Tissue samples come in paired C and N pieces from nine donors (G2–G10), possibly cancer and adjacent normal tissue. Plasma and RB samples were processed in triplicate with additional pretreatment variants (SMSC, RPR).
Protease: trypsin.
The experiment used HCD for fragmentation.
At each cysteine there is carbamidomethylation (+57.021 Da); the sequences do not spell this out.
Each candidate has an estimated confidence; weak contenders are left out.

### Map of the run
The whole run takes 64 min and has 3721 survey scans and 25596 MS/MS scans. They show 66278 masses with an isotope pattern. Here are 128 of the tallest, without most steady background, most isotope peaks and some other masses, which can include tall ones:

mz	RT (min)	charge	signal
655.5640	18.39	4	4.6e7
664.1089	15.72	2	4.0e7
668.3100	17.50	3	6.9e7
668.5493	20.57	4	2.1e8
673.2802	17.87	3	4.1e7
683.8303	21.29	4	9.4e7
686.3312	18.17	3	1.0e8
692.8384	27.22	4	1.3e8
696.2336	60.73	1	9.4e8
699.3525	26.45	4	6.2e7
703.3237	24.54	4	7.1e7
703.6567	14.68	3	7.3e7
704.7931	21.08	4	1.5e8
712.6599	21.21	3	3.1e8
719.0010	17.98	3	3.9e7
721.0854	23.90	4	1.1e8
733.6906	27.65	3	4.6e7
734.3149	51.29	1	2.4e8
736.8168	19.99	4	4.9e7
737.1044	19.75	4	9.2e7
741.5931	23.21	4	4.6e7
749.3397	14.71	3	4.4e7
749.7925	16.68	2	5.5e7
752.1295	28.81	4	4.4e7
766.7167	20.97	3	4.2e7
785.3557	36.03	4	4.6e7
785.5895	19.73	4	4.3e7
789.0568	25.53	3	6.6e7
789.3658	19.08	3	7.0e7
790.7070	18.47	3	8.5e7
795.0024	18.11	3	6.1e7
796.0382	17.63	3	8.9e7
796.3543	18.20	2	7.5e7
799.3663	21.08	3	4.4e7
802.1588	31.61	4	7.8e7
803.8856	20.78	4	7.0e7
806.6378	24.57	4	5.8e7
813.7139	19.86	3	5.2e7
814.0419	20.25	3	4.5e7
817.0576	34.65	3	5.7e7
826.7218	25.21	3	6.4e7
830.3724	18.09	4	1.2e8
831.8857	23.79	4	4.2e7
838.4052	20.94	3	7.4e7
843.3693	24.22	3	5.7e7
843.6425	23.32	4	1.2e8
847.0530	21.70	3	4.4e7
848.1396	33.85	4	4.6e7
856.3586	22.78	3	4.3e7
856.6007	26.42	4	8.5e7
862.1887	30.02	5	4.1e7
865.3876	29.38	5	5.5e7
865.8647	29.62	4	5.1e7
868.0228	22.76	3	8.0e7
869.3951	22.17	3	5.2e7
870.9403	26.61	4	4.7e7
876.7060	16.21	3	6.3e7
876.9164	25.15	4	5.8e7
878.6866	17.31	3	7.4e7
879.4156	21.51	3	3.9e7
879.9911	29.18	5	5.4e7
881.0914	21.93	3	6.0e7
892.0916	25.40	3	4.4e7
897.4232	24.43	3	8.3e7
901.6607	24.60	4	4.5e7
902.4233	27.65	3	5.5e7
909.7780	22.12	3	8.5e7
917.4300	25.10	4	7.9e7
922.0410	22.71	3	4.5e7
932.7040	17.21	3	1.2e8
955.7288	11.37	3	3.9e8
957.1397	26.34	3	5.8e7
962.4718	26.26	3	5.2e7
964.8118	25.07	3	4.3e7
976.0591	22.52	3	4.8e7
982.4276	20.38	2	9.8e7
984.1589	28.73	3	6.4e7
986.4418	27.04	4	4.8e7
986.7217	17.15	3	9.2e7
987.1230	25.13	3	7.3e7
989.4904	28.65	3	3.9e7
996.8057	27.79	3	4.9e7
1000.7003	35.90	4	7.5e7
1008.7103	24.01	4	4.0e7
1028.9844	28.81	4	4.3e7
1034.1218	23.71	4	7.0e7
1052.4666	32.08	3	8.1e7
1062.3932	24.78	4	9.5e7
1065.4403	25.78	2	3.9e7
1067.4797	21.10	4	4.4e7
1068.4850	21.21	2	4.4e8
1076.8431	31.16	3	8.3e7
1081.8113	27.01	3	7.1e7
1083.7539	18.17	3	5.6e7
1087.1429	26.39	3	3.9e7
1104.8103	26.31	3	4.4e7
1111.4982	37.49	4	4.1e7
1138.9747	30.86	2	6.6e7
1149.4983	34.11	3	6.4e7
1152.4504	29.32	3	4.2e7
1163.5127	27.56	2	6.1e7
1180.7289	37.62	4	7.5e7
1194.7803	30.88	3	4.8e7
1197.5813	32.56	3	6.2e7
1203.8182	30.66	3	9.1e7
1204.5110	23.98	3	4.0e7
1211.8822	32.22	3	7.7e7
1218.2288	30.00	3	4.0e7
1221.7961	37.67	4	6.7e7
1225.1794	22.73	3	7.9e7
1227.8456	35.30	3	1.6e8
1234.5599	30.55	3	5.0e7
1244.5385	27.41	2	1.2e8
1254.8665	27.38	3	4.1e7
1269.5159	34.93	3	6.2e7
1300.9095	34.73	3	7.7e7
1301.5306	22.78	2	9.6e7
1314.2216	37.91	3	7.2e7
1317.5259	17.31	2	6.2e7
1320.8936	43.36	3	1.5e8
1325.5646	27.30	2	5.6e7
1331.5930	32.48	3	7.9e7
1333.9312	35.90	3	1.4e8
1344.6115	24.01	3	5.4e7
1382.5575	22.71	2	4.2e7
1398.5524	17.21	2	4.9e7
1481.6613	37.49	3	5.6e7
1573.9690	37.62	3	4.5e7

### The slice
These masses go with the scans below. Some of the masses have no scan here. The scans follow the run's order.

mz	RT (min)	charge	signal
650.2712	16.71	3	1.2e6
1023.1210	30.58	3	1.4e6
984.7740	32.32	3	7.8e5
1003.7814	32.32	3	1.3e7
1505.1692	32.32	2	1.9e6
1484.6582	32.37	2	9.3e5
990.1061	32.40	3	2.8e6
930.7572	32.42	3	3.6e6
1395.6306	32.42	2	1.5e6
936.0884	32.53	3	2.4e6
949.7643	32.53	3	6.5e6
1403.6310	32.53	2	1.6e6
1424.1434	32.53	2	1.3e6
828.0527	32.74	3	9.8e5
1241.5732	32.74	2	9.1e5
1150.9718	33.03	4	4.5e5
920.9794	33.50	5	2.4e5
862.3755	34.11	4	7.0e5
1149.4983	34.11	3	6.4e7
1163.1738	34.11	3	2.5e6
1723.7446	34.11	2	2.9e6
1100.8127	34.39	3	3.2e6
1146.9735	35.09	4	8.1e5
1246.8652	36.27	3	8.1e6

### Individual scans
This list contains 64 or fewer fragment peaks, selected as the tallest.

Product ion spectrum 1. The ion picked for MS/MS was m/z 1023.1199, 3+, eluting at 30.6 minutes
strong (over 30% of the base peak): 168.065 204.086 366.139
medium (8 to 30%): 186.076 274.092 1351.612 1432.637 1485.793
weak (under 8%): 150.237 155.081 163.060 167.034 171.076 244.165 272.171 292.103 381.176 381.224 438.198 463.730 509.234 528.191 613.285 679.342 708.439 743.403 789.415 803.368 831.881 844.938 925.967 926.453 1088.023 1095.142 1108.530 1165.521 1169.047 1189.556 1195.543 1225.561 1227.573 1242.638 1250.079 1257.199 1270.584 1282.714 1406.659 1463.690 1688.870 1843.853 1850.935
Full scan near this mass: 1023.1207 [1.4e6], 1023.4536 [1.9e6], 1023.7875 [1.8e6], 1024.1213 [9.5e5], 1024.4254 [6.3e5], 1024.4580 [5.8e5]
Top hit: AEFNITLIHPK, glycosylated (about 1785 Da of glycan, composition uncertain)
Confidence: 90%
Next best: nothing close
Fragment matches: ox HexNAc-2H2O = 168.065, ox HexNAc-H2O = 186.076, ox HexNAc = 204.086, y2 = 244.165, ox HexHexNAc = 366.139, y3 = 381.224, ox Hex2HexNAc = 528.191, y6 = 708.439, Y1++ = 743.403, b7 = 789.415, Y2++ = 844.938, Y3++ = 925.967, Y5++ = 1088.023, Y0 = 1282.714, Y1 = 1485.793, Y2 = 1688.870, Y3 = 1850.935

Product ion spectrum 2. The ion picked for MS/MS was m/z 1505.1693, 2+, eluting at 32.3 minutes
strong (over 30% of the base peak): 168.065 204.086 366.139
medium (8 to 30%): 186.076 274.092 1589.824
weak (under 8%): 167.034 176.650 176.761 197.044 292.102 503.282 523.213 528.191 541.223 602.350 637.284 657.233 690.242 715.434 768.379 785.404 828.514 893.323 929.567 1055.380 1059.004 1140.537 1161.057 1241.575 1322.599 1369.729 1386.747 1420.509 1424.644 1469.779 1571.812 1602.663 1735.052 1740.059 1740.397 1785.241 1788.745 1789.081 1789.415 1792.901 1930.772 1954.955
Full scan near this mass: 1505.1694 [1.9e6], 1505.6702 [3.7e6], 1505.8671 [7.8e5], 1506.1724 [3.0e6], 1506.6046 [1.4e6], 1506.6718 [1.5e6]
Top hit: EVNDTLLVNELK plus an N-glycan near 1623 Da; its composition is open
Confidence: 90%
Next best: nothing close
Fragment matches: ox HexNAc-2H2O = 168.065, ox HexNAc-H2O = 186.076, ox HexNAc = 204.086, ox HexHexNAc = 366.139, y4 = 503.282, ox Hex2HexNAc = 528.191, b5-H2O = 541.223, y5 = 602.350, y6 = 715.434, b7-NH3 = 768.379, b7 = 785.404, y7 = 828.514, y8 = 929.567, Y4++ = 1059.004, Y0 = 1386.747, Y1 = 1589.824, Y2 = 1792.901, Y3 = 1954.955

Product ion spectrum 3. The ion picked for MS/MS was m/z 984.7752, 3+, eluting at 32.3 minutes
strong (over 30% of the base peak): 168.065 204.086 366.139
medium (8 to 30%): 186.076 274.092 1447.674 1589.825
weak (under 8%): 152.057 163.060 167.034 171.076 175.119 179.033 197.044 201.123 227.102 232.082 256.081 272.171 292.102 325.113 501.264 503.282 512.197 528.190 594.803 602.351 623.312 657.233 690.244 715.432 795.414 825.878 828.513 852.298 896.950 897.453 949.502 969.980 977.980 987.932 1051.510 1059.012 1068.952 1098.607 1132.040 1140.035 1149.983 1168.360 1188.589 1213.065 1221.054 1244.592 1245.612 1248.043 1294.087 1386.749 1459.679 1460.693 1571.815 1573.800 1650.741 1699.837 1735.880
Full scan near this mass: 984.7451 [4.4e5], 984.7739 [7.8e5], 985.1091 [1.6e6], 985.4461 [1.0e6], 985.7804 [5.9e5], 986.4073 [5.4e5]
Top hit: EVNDTLLVNELK, glycosylated (about 1566 Da of glycan, composition uncertain)
Confidence: 90%
Next best: nothing close
Fragment matches: ox HexNAc-2H2O = 168.065, ox HexNAc-H2O = 186.076, a2 = 201.123, ox HexNAc = 204.086, ox HexHexNAc = 366.139, y4 = 503.282, ox HexHexNAcFuc = 512.197, ox Hex2HexNAc = 528.190, y5 = 602.351, y6 = 715.432, Y1++ = 795.414, y7 = 828.513, Y2++ = 896.950, Y2++ isotope = 897.453, Y2+Fuc++ = 969.980, Y3++ = 977.980, Y4++ = 1059.012, Y5++ = 1140.035, Y0 = 1386.749, Y1 = 1589.825, Y1+Fuc = 1735.880

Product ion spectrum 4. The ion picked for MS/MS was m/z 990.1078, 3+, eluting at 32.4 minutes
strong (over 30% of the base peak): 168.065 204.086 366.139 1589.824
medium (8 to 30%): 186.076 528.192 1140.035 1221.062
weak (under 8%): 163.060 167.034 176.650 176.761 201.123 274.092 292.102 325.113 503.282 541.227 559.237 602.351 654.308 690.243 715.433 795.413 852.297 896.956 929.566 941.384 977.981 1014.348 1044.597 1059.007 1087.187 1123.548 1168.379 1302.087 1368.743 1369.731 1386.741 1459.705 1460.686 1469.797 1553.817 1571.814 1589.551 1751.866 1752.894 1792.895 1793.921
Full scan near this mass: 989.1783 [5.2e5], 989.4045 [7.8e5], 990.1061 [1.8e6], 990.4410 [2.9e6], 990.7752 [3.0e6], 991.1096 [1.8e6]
Top hit: EVNDTLLVNELK plus an N-glycan near 1582 Da; its composition is open
Confidence: 90%
Next best: nothing close
Fragment matches: ox HexNAc-2H2O = 168.065, ox HexNAc-H2O = 186.076, a2 = 201.123, ox HexNAc = 204.086, ox HexHexNAc = 366.139, y4 = 503.282, ox Hex2HexNAc = 528.192, b5-H2O = 541.227, b5 = 559.237, y5 = 602.351, b6-H2O = 654.308, y6 = 715.433, Y1++ = 795.413, Y2++ = 896.956, y8 = 929.566, Y3++ = 977.981, y9 = 1044.597, Y4++ = 1059.007, Y5++ = 1140.035, Y0 = 1386.741, Y1 = 1589.824, Y2 = 1792.895

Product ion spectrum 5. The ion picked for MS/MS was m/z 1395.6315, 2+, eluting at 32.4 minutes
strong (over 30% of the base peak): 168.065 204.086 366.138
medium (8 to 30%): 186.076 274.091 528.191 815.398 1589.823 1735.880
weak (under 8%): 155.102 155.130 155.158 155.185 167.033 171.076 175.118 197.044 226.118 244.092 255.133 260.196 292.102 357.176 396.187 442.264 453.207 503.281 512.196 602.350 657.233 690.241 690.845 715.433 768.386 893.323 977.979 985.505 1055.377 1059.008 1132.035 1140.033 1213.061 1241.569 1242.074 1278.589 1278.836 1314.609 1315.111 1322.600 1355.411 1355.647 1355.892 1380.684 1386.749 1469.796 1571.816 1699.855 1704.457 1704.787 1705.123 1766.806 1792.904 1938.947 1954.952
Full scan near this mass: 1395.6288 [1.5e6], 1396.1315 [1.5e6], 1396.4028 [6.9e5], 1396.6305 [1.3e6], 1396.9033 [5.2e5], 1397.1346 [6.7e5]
Top hit: EVNDTLLVNELK, glycosylated (about 1404 Da of glycan, composition uncertain)
Confidence: 90%
Next best: nothing close
Fragment matches: ox HexNAc-2H2O = 168.065, ox HexNAc-H2O = 186.076, ox HexNAc = 204.086, NE internal = 244.092, y2 = 260.196, NEL internal = 357.176, ox HexHexNAc = 366.138, y4 = 503.281, ox HexHexNAcFuc = 512.196, ox Hex2HexNAc = 528.191, y5 = 602.350, y6 = 715.433, b7-NH3 = 768.386, Y3++ = 977.979, Y4++ = 1059.008, Y5++ = 1140.033, Y0 = 1386.749, Y1 = 1589.823, Y1+Fuc = 1735.880, Y2 = 1792.904, Y2+Fuc = 1938.947, Y3 = 1954.952

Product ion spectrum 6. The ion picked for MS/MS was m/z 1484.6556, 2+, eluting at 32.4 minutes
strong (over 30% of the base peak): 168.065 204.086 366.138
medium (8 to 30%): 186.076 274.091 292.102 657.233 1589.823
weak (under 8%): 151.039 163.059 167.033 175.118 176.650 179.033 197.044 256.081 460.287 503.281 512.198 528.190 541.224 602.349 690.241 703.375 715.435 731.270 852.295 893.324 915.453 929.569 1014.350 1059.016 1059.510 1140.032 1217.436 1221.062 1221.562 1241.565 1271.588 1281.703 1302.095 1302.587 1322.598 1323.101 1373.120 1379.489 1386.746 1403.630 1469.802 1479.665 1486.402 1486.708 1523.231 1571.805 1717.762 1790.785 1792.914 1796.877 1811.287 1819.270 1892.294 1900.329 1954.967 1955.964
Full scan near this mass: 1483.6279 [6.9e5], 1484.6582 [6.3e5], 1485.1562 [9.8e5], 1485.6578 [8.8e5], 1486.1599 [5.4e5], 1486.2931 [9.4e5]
Top hit: EVNDTLLVNELK with an N-glycan of about 1582 Da, composition not settled
Confidence: 90%
Next best: nothing close
Fragment matches: ox HexNAc-2H2O = 168.065, ox HexNAc-H2O = 186.076, ox HexNAc = 204.086, ox HexHexNAc = 366.138, y4 = 503.281, ox Hex2HexNAc = 528.190, b5-H2O = 541.224, y5 = 602.349, y6 = 715.435, y8 = 929.569, Y4++ = 1059.016, Y4++ isotope = 1059.510, Y5++ = 1140.032, Y0 = 1386.746, Y1 = 1589.823, Y2 = 1792.914, Y3 = 1954.967, Y3 isotope = 1955.964

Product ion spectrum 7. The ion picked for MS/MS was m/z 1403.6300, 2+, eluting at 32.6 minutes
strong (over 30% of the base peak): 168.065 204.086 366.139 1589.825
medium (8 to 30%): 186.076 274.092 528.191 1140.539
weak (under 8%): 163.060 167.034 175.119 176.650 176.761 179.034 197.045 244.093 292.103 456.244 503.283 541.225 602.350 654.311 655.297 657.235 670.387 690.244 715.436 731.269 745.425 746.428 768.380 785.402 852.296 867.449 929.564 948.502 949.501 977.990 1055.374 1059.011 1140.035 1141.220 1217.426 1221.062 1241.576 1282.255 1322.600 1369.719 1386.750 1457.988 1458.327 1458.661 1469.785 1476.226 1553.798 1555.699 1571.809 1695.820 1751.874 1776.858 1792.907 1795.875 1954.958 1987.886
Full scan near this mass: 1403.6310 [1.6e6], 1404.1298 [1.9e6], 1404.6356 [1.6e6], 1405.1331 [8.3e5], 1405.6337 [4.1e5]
Top hit: EVNDTLLVNELK with an N-glycan of about 1420 Da, composition not settled
Confidence: 90%
Next best: nothing close
Fragment matches: ox HexNAc-2H2O = 168.065, ox HexNAc-H2O = 186.076, ox HexNAc = 204.086, NE internal = 244.093, ox HexHexNAc = 366.139, LVNE internal = 456.244, y4 = 503.283, ox Hex2HexNAc = 528.191, b5-H2O = 541.225, y5 = 602.350, b6-H2O = 654.311, b6-NH3 = 655.297, y6 = 715.436, b7-NH3 = 768.380, b7 = 785.402, b8-NH3 = 867.449, y8 = 929.564, Y3++ = 977.990, Y4++ = 1059.011, Y5++ = 1140.035, Y5++ isotope = 1140.539, Y0 = 1386.750, Y1 = 1589.825, Y2 = 1792.907, Y3 = 1954.958

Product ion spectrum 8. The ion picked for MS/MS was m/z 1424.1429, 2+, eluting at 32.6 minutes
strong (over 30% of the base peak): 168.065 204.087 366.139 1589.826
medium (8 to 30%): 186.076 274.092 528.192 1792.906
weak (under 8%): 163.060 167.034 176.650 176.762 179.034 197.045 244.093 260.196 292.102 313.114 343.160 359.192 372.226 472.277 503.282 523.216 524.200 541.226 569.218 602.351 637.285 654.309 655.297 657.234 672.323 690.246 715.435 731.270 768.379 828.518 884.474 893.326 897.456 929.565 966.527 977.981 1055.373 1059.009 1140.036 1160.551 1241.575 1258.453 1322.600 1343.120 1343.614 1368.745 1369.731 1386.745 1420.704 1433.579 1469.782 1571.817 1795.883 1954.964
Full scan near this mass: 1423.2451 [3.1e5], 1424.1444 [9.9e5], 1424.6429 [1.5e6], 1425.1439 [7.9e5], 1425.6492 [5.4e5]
Top hit: EVNDTLLVNELK with an N-glycan of about 1461 Da, composition not settled
Confidence: 90%
Next best: nothing close
Fragment matches: ox HexNAc-2H2O = 168.065, ox HexNAc-H2O = 186.076, ox HexNAc = 204.087, NE internal = 244.093, y2 = 260.196, b3 = 343.160, ox HexHexNAc = 366.139, y4 = 503.282, ox Hex2HexNAc = 528.192, b5-H2O = 541.226, y5 = 602.351, b6-H2O = 654.309, b6-NH3 = 655.297, b6 = 672.323, y6 = 715.435, b7-NH3 = 768.379, y7 = 828.518, b8 = 884.474, y8 = 929.565, Y3++ = 977.981, Y4++ = 1059.009, Y5++ = 1140.036, Y0 = 1386.745, Y1 = 1589.826, Y2 = 1792.906, Y3 = 1954.964

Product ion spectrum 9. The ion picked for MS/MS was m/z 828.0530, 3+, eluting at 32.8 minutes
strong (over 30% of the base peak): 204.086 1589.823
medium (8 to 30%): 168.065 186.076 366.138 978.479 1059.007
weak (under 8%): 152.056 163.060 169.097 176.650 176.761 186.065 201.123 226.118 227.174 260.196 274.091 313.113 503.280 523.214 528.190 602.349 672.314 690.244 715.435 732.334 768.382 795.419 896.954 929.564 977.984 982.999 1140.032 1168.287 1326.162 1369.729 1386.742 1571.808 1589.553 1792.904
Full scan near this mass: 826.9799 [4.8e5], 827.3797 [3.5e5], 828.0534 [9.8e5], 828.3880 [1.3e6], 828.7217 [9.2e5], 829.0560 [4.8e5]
Top hit: EVN(HexNAc3Hex3)DTLLVNELK
Confidence: 90%
Next best: nothing close
Fragment matches: ox HexNAc-2H2O = 168.065, ox HexNAc-H2O = 186.076, a2 = 201.123, ox HexNAc = 204.086, LL internal = 227.174, y2 = 260.196, ox HexHexNAc = 366.138, y4 = 503.280, ox Hex2HexNAc = 528.190, y5 = 602.349, b6 = 672.314, y6 = 715.435, b7-NH3 = 768.382, Y1++ = 795.419, Y2++ = 896.954, y8 = 929.564, Y3++ = 977.984, Y3++ isotope = 978.479, Y4++ = 1059.007, Y5++ = 1140.032, Y0 = 1386.742, Y1 = 1589.823, Y2 = 1792.904

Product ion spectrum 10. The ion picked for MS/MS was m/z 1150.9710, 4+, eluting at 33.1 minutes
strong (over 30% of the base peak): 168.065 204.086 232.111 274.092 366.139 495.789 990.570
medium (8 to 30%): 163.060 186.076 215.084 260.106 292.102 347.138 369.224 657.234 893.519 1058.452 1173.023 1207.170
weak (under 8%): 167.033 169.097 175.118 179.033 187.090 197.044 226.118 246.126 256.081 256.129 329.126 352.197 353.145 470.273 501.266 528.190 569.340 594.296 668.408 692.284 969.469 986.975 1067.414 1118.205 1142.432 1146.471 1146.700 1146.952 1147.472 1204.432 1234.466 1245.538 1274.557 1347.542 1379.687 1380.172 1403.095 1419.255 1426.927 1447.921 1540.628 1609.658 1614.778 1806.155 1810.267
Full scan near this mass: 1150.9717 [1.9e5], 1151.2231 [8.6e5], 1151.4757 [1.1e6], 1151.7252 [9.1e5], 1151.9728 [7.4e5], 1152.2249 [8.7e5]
Top hit: CVSTNM(ox)CIPASFHCDEESDCPDRSDEFGCMPPQVVTPPR
Confidence: 90%
Next best: nothing close
Fragment matches: y1 = 175.118, a2 = 232.111, PAS internal = 256.129, b2 = 260.106, b3-H2O = 329.126, b3 = 347.138, y3-NH3 = 352.197, y3 = 369.224, y4 = 470.273, y9++ = 495.789, y5 = 569.340, y6 = 668.408, y8 = 893.519, y17++ = 986.975, y9 = 990.570, precursor-H2O++++ = 1146.471, y20++ = 1173.023, b30+++ = 1204.432, y31+++ = 1207.170, y24++ = 1403.095, y37+++ = 1447.921, y26++ = 1540.628, y14 = 1614.778, b30++ = 1806.155

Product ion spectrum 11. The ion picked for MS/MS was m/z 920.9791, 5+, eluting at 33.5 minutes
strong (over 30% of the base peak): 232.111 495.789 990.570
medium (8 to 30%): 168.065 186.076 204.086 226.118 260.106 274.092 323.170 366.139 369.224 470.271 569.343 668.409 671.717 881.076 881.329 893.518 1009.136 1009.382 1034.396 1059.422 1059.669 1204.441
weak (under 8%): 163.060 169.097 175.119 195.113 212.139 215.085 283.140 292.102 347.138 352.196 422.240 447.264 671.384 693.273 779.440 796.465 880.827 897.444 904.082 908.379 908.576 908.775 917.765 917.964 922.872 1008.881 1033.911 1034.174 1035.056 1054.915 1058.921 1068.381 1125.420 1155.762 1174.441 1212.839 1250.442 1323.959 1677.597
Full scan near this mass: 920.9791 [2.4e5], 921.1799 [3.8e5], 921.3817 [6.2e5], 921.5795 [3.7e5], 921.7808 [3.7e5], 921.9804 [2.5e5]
The same neutral mass as scan 10, in a different charge state and at about the same time. A modification may sit on another residue here, which would move the fragments between the two sites. Recurring here: scan 10's y1, y3, y4, y5, y6, y8, y9 and y9++.
Top hit: CVSTNMCIPASFHCDEESDCPDRSDEFGCM(ox)PPQVVTPPR
Confidence: 70%
Next best: CVSTNM(ox)CIPASFHCDEESDCPDRSDEFGCMPPQVVTPPR (confidence 20%)
These differ only in where the modification sits.
Fragment matches (top candidate): PA internal = 169.097, y1 = 175.119, PP internal = 195.113, PQ internal = 226.118, a2 = 232.111, b2 = 260.106, PPQ internal = 323.170, b3 = 347.138, y3-NH3 = 352.196, y3 = 369.224, PPQV internal = 422.240, y8++ = 447.264, y4 = 470.271, y9++ = 495.789, y5 = 569.343, y6 = 668.409, b6 = 693.273, y7-NH3 = 779.440, y7 = 796.465, y8 = 893.518, y9 = 990.570, b30+++ = 1204.441

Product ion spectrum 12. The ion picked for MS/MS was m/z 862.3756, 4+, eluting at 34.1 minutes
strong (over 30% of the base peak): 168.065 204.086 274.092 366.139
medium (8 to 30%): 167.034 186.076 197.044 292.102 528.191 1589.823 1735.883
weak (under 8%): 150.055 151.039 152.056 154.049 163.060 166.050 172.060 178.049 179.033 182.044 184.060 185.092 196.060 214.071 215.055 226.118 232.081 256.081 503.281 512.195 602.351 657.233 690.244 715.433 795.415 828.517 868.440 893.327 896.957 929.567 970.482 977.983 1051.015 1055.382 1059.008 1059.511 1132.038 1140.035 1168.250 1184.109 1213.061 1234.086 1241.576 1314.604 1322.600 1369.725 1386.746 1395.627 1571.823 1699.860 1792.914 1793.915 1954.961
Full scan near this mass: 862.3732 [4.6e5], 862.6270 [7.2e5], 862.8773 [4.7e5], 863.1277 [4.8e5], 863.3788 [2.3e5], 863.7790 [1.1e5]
Top hit: EVN(HexNAc4Hex5Fuc1NeuAc1)DTLLVNELK
Confidence: 90%
Next best: nothing close
Fragment matches: ox HexNAc-2H2O = 168.065, ox HexNAc-H2O = 186.076, ox HexNAc = 204.086, ox NeuAc-H2O = 274.092, ox NeuAc = 292.102, ox HexHexNAc = 366.139, y4 = 503.281, ox HexHexNAcFuc = 512.195, ox Hex2HexNAc = 528.191, y5 = 602.351, ox HexHexNAcNeuAc = 657.233, y6 = 715.433, Y1++ = 795.415, y7 = 828.517, Y1+Fuc++ = 868.440, Y2++ = 896.957, y8 = 929.567, Y3++ = 977.983, Y4++ = 1059.008, Y4++ isotope = 1059.511, Y5++ = 1140.035, Y0 = 1386.746, Y1 = 1589.823, Y1+Fuc = 1735.883, Y2 = 1792.914, Y2 isotope = 1793.915, Y3 = 1954.961

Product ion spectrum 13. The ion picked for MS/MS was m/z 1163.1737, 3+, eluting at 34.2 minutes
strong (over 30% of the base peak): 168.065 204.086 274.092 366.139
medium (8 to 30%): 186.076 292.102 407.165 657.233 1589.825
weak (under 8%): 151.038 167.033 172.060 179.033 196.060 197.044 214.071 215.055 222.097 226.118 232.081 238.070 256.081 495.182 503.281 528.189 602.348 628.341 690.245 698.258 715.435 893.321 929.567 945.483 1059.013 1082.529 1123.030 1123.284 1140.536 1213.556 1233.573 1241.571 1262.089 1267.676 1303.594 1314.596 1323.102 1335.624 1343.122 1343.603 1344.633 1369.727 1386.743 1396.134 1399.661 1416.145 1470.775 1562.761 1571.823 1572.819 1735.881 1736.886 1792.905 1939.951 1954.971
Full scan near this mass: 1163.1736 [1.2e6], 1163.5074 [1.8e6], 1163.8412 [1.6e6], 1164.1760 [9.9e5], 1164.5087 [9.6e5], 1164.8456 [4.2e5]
Top hit: EVN(HexNAc5Hex4Fuc1NeuAc1)DTLLVNELK
Confidence: 90%
Next best: nothing close
Fragment matches: ox HexNAc-2H2O = 168.065, ox HexNAc-H2O = 186.076, ox HexNAc = 204.086, ox NeuAc-H2O = 274.092, ox NeuAc = 292.102, ox HexHexNAc = 366.139, y4 = 503.281, ox Hex2HexNAc = 528.189, y5 = 602.348, ox HexHexNAcNeuAc = 657.233, y6 = 715.435, y8 = 929.567, Y4++ = 1059.013, Y0 = 1386.743, Y1 = 1589.825, Y1+Fuc = 1735.881, Y1+Fuc isotope = 1736.886, Y2 = 1792.905, Y3 = 1954.971

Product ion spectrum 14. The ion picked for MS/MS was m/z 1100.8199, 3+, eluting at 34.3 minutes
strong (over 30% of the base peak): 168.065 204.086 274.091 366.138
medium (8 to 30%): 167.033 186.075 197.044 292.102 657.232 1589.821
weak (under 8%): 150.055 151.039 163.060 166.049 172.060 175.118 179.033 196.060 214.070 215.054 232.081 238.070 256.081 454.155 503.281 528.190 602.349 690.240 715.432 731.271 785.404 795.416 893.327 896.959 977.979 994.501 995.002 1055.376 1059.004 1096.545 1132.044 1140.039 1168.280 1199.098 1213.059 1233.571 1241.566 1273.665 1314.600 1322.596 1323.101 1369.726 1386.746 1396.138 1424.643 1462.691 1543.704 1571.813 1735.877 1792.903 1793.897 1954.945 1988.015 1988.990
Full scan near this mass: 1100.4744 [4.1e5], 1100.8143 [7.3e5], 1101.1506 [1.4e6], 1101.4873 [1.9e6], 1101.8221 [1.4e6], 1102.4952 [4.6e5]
Top hit: EVNDTLLVNELK plus an N-glycan near 1914 Da; its composition is open
Confidence: 90%
Next best: nothing close
Fragment matches: ox HexNAc-2H2O = 168.065, ox HexNAc-H2O = 186.075, ox HexNAc = 204.086, ox NeuAc-H2O = 274.091, ox NeuAc = 292.102, ox HexHexNAc = 366.138, y4 = 503.281, ox Hex2HexNAc = 528.190, y5 = 602.349, ox HexHexNAcNeuAc = 657.232, y6 = 715.432, b7 = 785.404, Y1++ = 795.416, Y2++ = 896.959, Y3++ = 977.979, Y4++ = 1059.004, Y5++ = 1140.039, Y0 = 1386.746, Y1 = 1589.821, Y2 = 1792.903, Y2 isotope = 1793.897, Y3 = 1954.945

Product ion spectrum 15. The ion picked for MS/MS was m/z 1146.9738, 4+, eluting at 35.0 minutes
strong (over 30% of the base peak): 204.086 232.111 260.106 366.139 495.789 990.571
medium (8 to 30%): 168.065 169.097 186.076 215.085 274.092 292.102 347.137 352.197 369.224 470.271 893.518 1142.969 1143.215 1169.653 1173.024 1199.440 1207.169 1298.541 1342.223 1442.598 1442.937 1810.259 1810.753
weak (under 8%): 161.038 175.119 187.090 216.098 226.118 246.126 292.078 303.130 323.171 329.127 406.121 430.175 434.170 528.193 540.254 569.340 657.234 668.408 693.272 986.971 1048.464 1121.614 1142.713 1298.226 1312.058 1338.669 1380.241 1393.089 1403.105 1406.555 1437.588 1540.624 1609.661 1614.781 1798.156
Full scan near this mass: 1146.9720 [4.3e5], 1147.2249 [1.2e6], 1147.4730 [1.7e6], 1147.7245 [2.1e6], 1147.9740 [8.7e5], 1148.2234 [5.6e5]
Relative to scan 10, this peptide measures about 15.99 Da lighter. Shared peaks include that scan's y9, y9++, y14, y17++, y20++, y24++, y26++ and y31+++. Moved by the same mass, divided by the ion's charge: scan 10's b30++ to 1798.156, y37+++ to 1442.598.
Top hit: CVSTNMCIPASFHCDEESDCPDRSDEFGCMPPQVVTPPR
Confidence: 90%
Next best: nothing close
Fragment matches: PA internal = 169.097, y1 = 175.119, TN internal = 216.098, PQ internal = 226.118, a2 = 232.111, b2 = 260.106, MC internal = 292.078, STN internal = 303.130, PPQ internal = 323.171, b3-H2O = 329.127, b3 = 347.137, y3-NH3 = 352.197, y3 = 369.224, NMC internal = 406.121, b4-H2O = 430.175, STNM internal = 434.170, y4 = 470.271, y9++ = 495.789, PASFH internal = 540.254, y5 = 569.340, y6 = 668.408, b6 = 693.272, y8 = 893.518, y17++ = 986.971, y9 = 990.571, y10 = 1121.614, precursor-NH3++++ = 1142.713, precursor-NH3++++ isotope = 1142.969, precursor-NH3++++ 2nd isotope = 1143.215, y20++ = 1173.024, y31+++ = 1207.169, y12 = 1338.669, y24++ = 1403.105, y37+++ = 1442.598, y37+++ isotope = 1442.937, y26++ = 1540.624, y14 = 1614.781, b30++ = 1798.156, y31++ = 1810.259, y31++ isotope = 1810.753

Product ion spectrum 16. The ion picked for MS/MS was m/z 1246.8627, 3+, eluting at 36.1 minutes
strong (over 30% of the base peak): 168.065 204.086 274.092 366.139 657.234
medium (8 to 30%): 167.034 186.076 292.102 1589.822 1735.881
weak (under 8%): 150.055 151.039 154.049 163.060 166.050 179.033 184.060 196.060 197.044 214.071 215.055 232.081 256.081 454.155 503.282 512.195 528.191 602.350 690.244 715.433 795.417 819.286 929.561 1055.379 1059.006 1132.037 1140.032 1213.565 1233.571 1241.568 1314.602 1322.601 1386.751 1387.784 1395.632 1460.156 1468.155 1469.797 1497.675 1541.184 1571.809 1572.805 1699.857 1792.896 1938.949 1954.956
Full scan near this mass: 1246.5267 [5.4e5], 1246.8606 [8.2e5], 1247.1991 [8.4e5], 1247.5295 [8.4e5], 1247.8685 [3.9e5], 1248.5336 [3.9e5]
Top hit: EVN(HexNAc4Hex5Fuc1NeuAc2)DTLLVNELK as its M+1 isotope
Confidence: 90%
Next best: nothing close
Fragment matches: ox HexNAc-2H2O = 168.065, ox HexNAc-H2O = 186.076, ox HexNAc = 204.086, ox NeuAc-H2O = 274.092, ox NeuAc = 292.102, ox HexHexNAc = 366.139, y4 = 503.282, ox HexHexNAcFuc = 512.195, ox Hex2HexNAc = 528.191, y5 = 602.350, ox HexHexNAcNeuAc = 657.234, y6 = 715.433, Y1++ = 795.417, y8 = 929.561, Y4++ = 1059.006, Y5++ = 1140.032, Y0 = 1386.751, Y1 = 1589.822, Y1+Fuc = 1735.881, Y2 = 1792.896, Y2+Fuc = 1938.949, Y3 = 1954.956

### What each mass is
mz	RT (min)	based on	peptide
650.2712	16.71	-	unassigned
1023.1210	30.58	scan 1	AEFNITLIHPK with an N-glycan of about 1785 Da, composition not settled
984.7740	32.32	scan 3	EVNDTLLVNELK with an N-glycan of about 1566 Da, composition not settled
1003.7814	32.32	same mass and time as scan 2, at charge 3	EVNDTLLVNELK plus an N-glycan near 1623 Da; its composition is open
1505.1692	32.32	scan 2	EVNDTLLVNELK with an N-glycan of about 1623 Da, composition not settled
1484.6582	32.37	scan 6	EVNDTLLVNELK carrying about 1582 Da of N-glycan of unsettled composition
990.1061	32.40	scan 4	EVNDTLLVNELK, glycosylated (about 1582 Da of glycan, composition uncertain)
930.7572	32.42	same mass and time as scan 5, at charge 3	EVNDTLLVNELK carrying about 1404 Da of N-glycan of unsettled composition
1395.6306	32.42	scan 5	EVNDTLLVNELK plus an N-glycan near 1404 Da; its composition is open
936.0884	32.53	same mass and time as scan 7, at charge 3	EVNDTLLVNELK, glycosylated (about 1420 Da of glycan, composition uncertain)
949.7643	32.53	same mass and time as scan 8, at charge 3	EVNDTLLVNELK with an N-glycan of about 1461 Da, composition not settled
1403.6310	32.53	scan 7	EVNDTLLVNELK, glycosylated (about 1420 Da of glycan, composition uncertain)
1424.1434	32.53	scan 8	EVNDTLLVNELK, glycosylated (about 1461 Da of glycan, composition uncertain)
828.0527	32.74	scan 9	EVN(HexNAc3Hex3)DTLLVNELK
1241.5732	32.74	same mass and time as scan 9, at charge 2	EVN(HexNAc3Hex3)DTLLVNELK
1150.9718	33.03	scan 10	CVSTNM(ox)CIPASFHCDEESDCPDRSDEFGCMPPQVVTPPR
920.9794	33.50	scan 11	CVSTNMCIPASFHCDEESDCPDRSDEFGCM(ox)PPQVVTPPR (site uncertain)
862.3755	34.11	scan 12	EVN(HexNAc4Hex5Fuc1NeuAc1)DTLLVNELK
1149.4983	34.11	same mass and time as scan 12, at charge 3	EVN(HexNAc4Hex5Fuc1NeuAc1)DTLLVNELK
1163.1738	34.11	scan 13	EVN(HexNAc5Hex4Fuc1NeuAc1)DTLLVNELK
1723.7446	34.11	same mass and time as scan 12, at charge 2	EVN(HexNAc4Hex5Fuc1NeuAc1)DTLLVNELK
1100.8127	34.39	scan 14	EVNDTLLVNELK carrying about 1914 Da of N-glycan of unsettled composition
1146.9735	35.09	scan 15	CVSTNMCIPASFHCDEESDCPDRSDEFGCMPPQVVTPPR
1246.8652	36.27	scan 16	EVN(HexNAc4Hex5Fuc1NeuAc2)DTLLVNELK as its M+1 isotope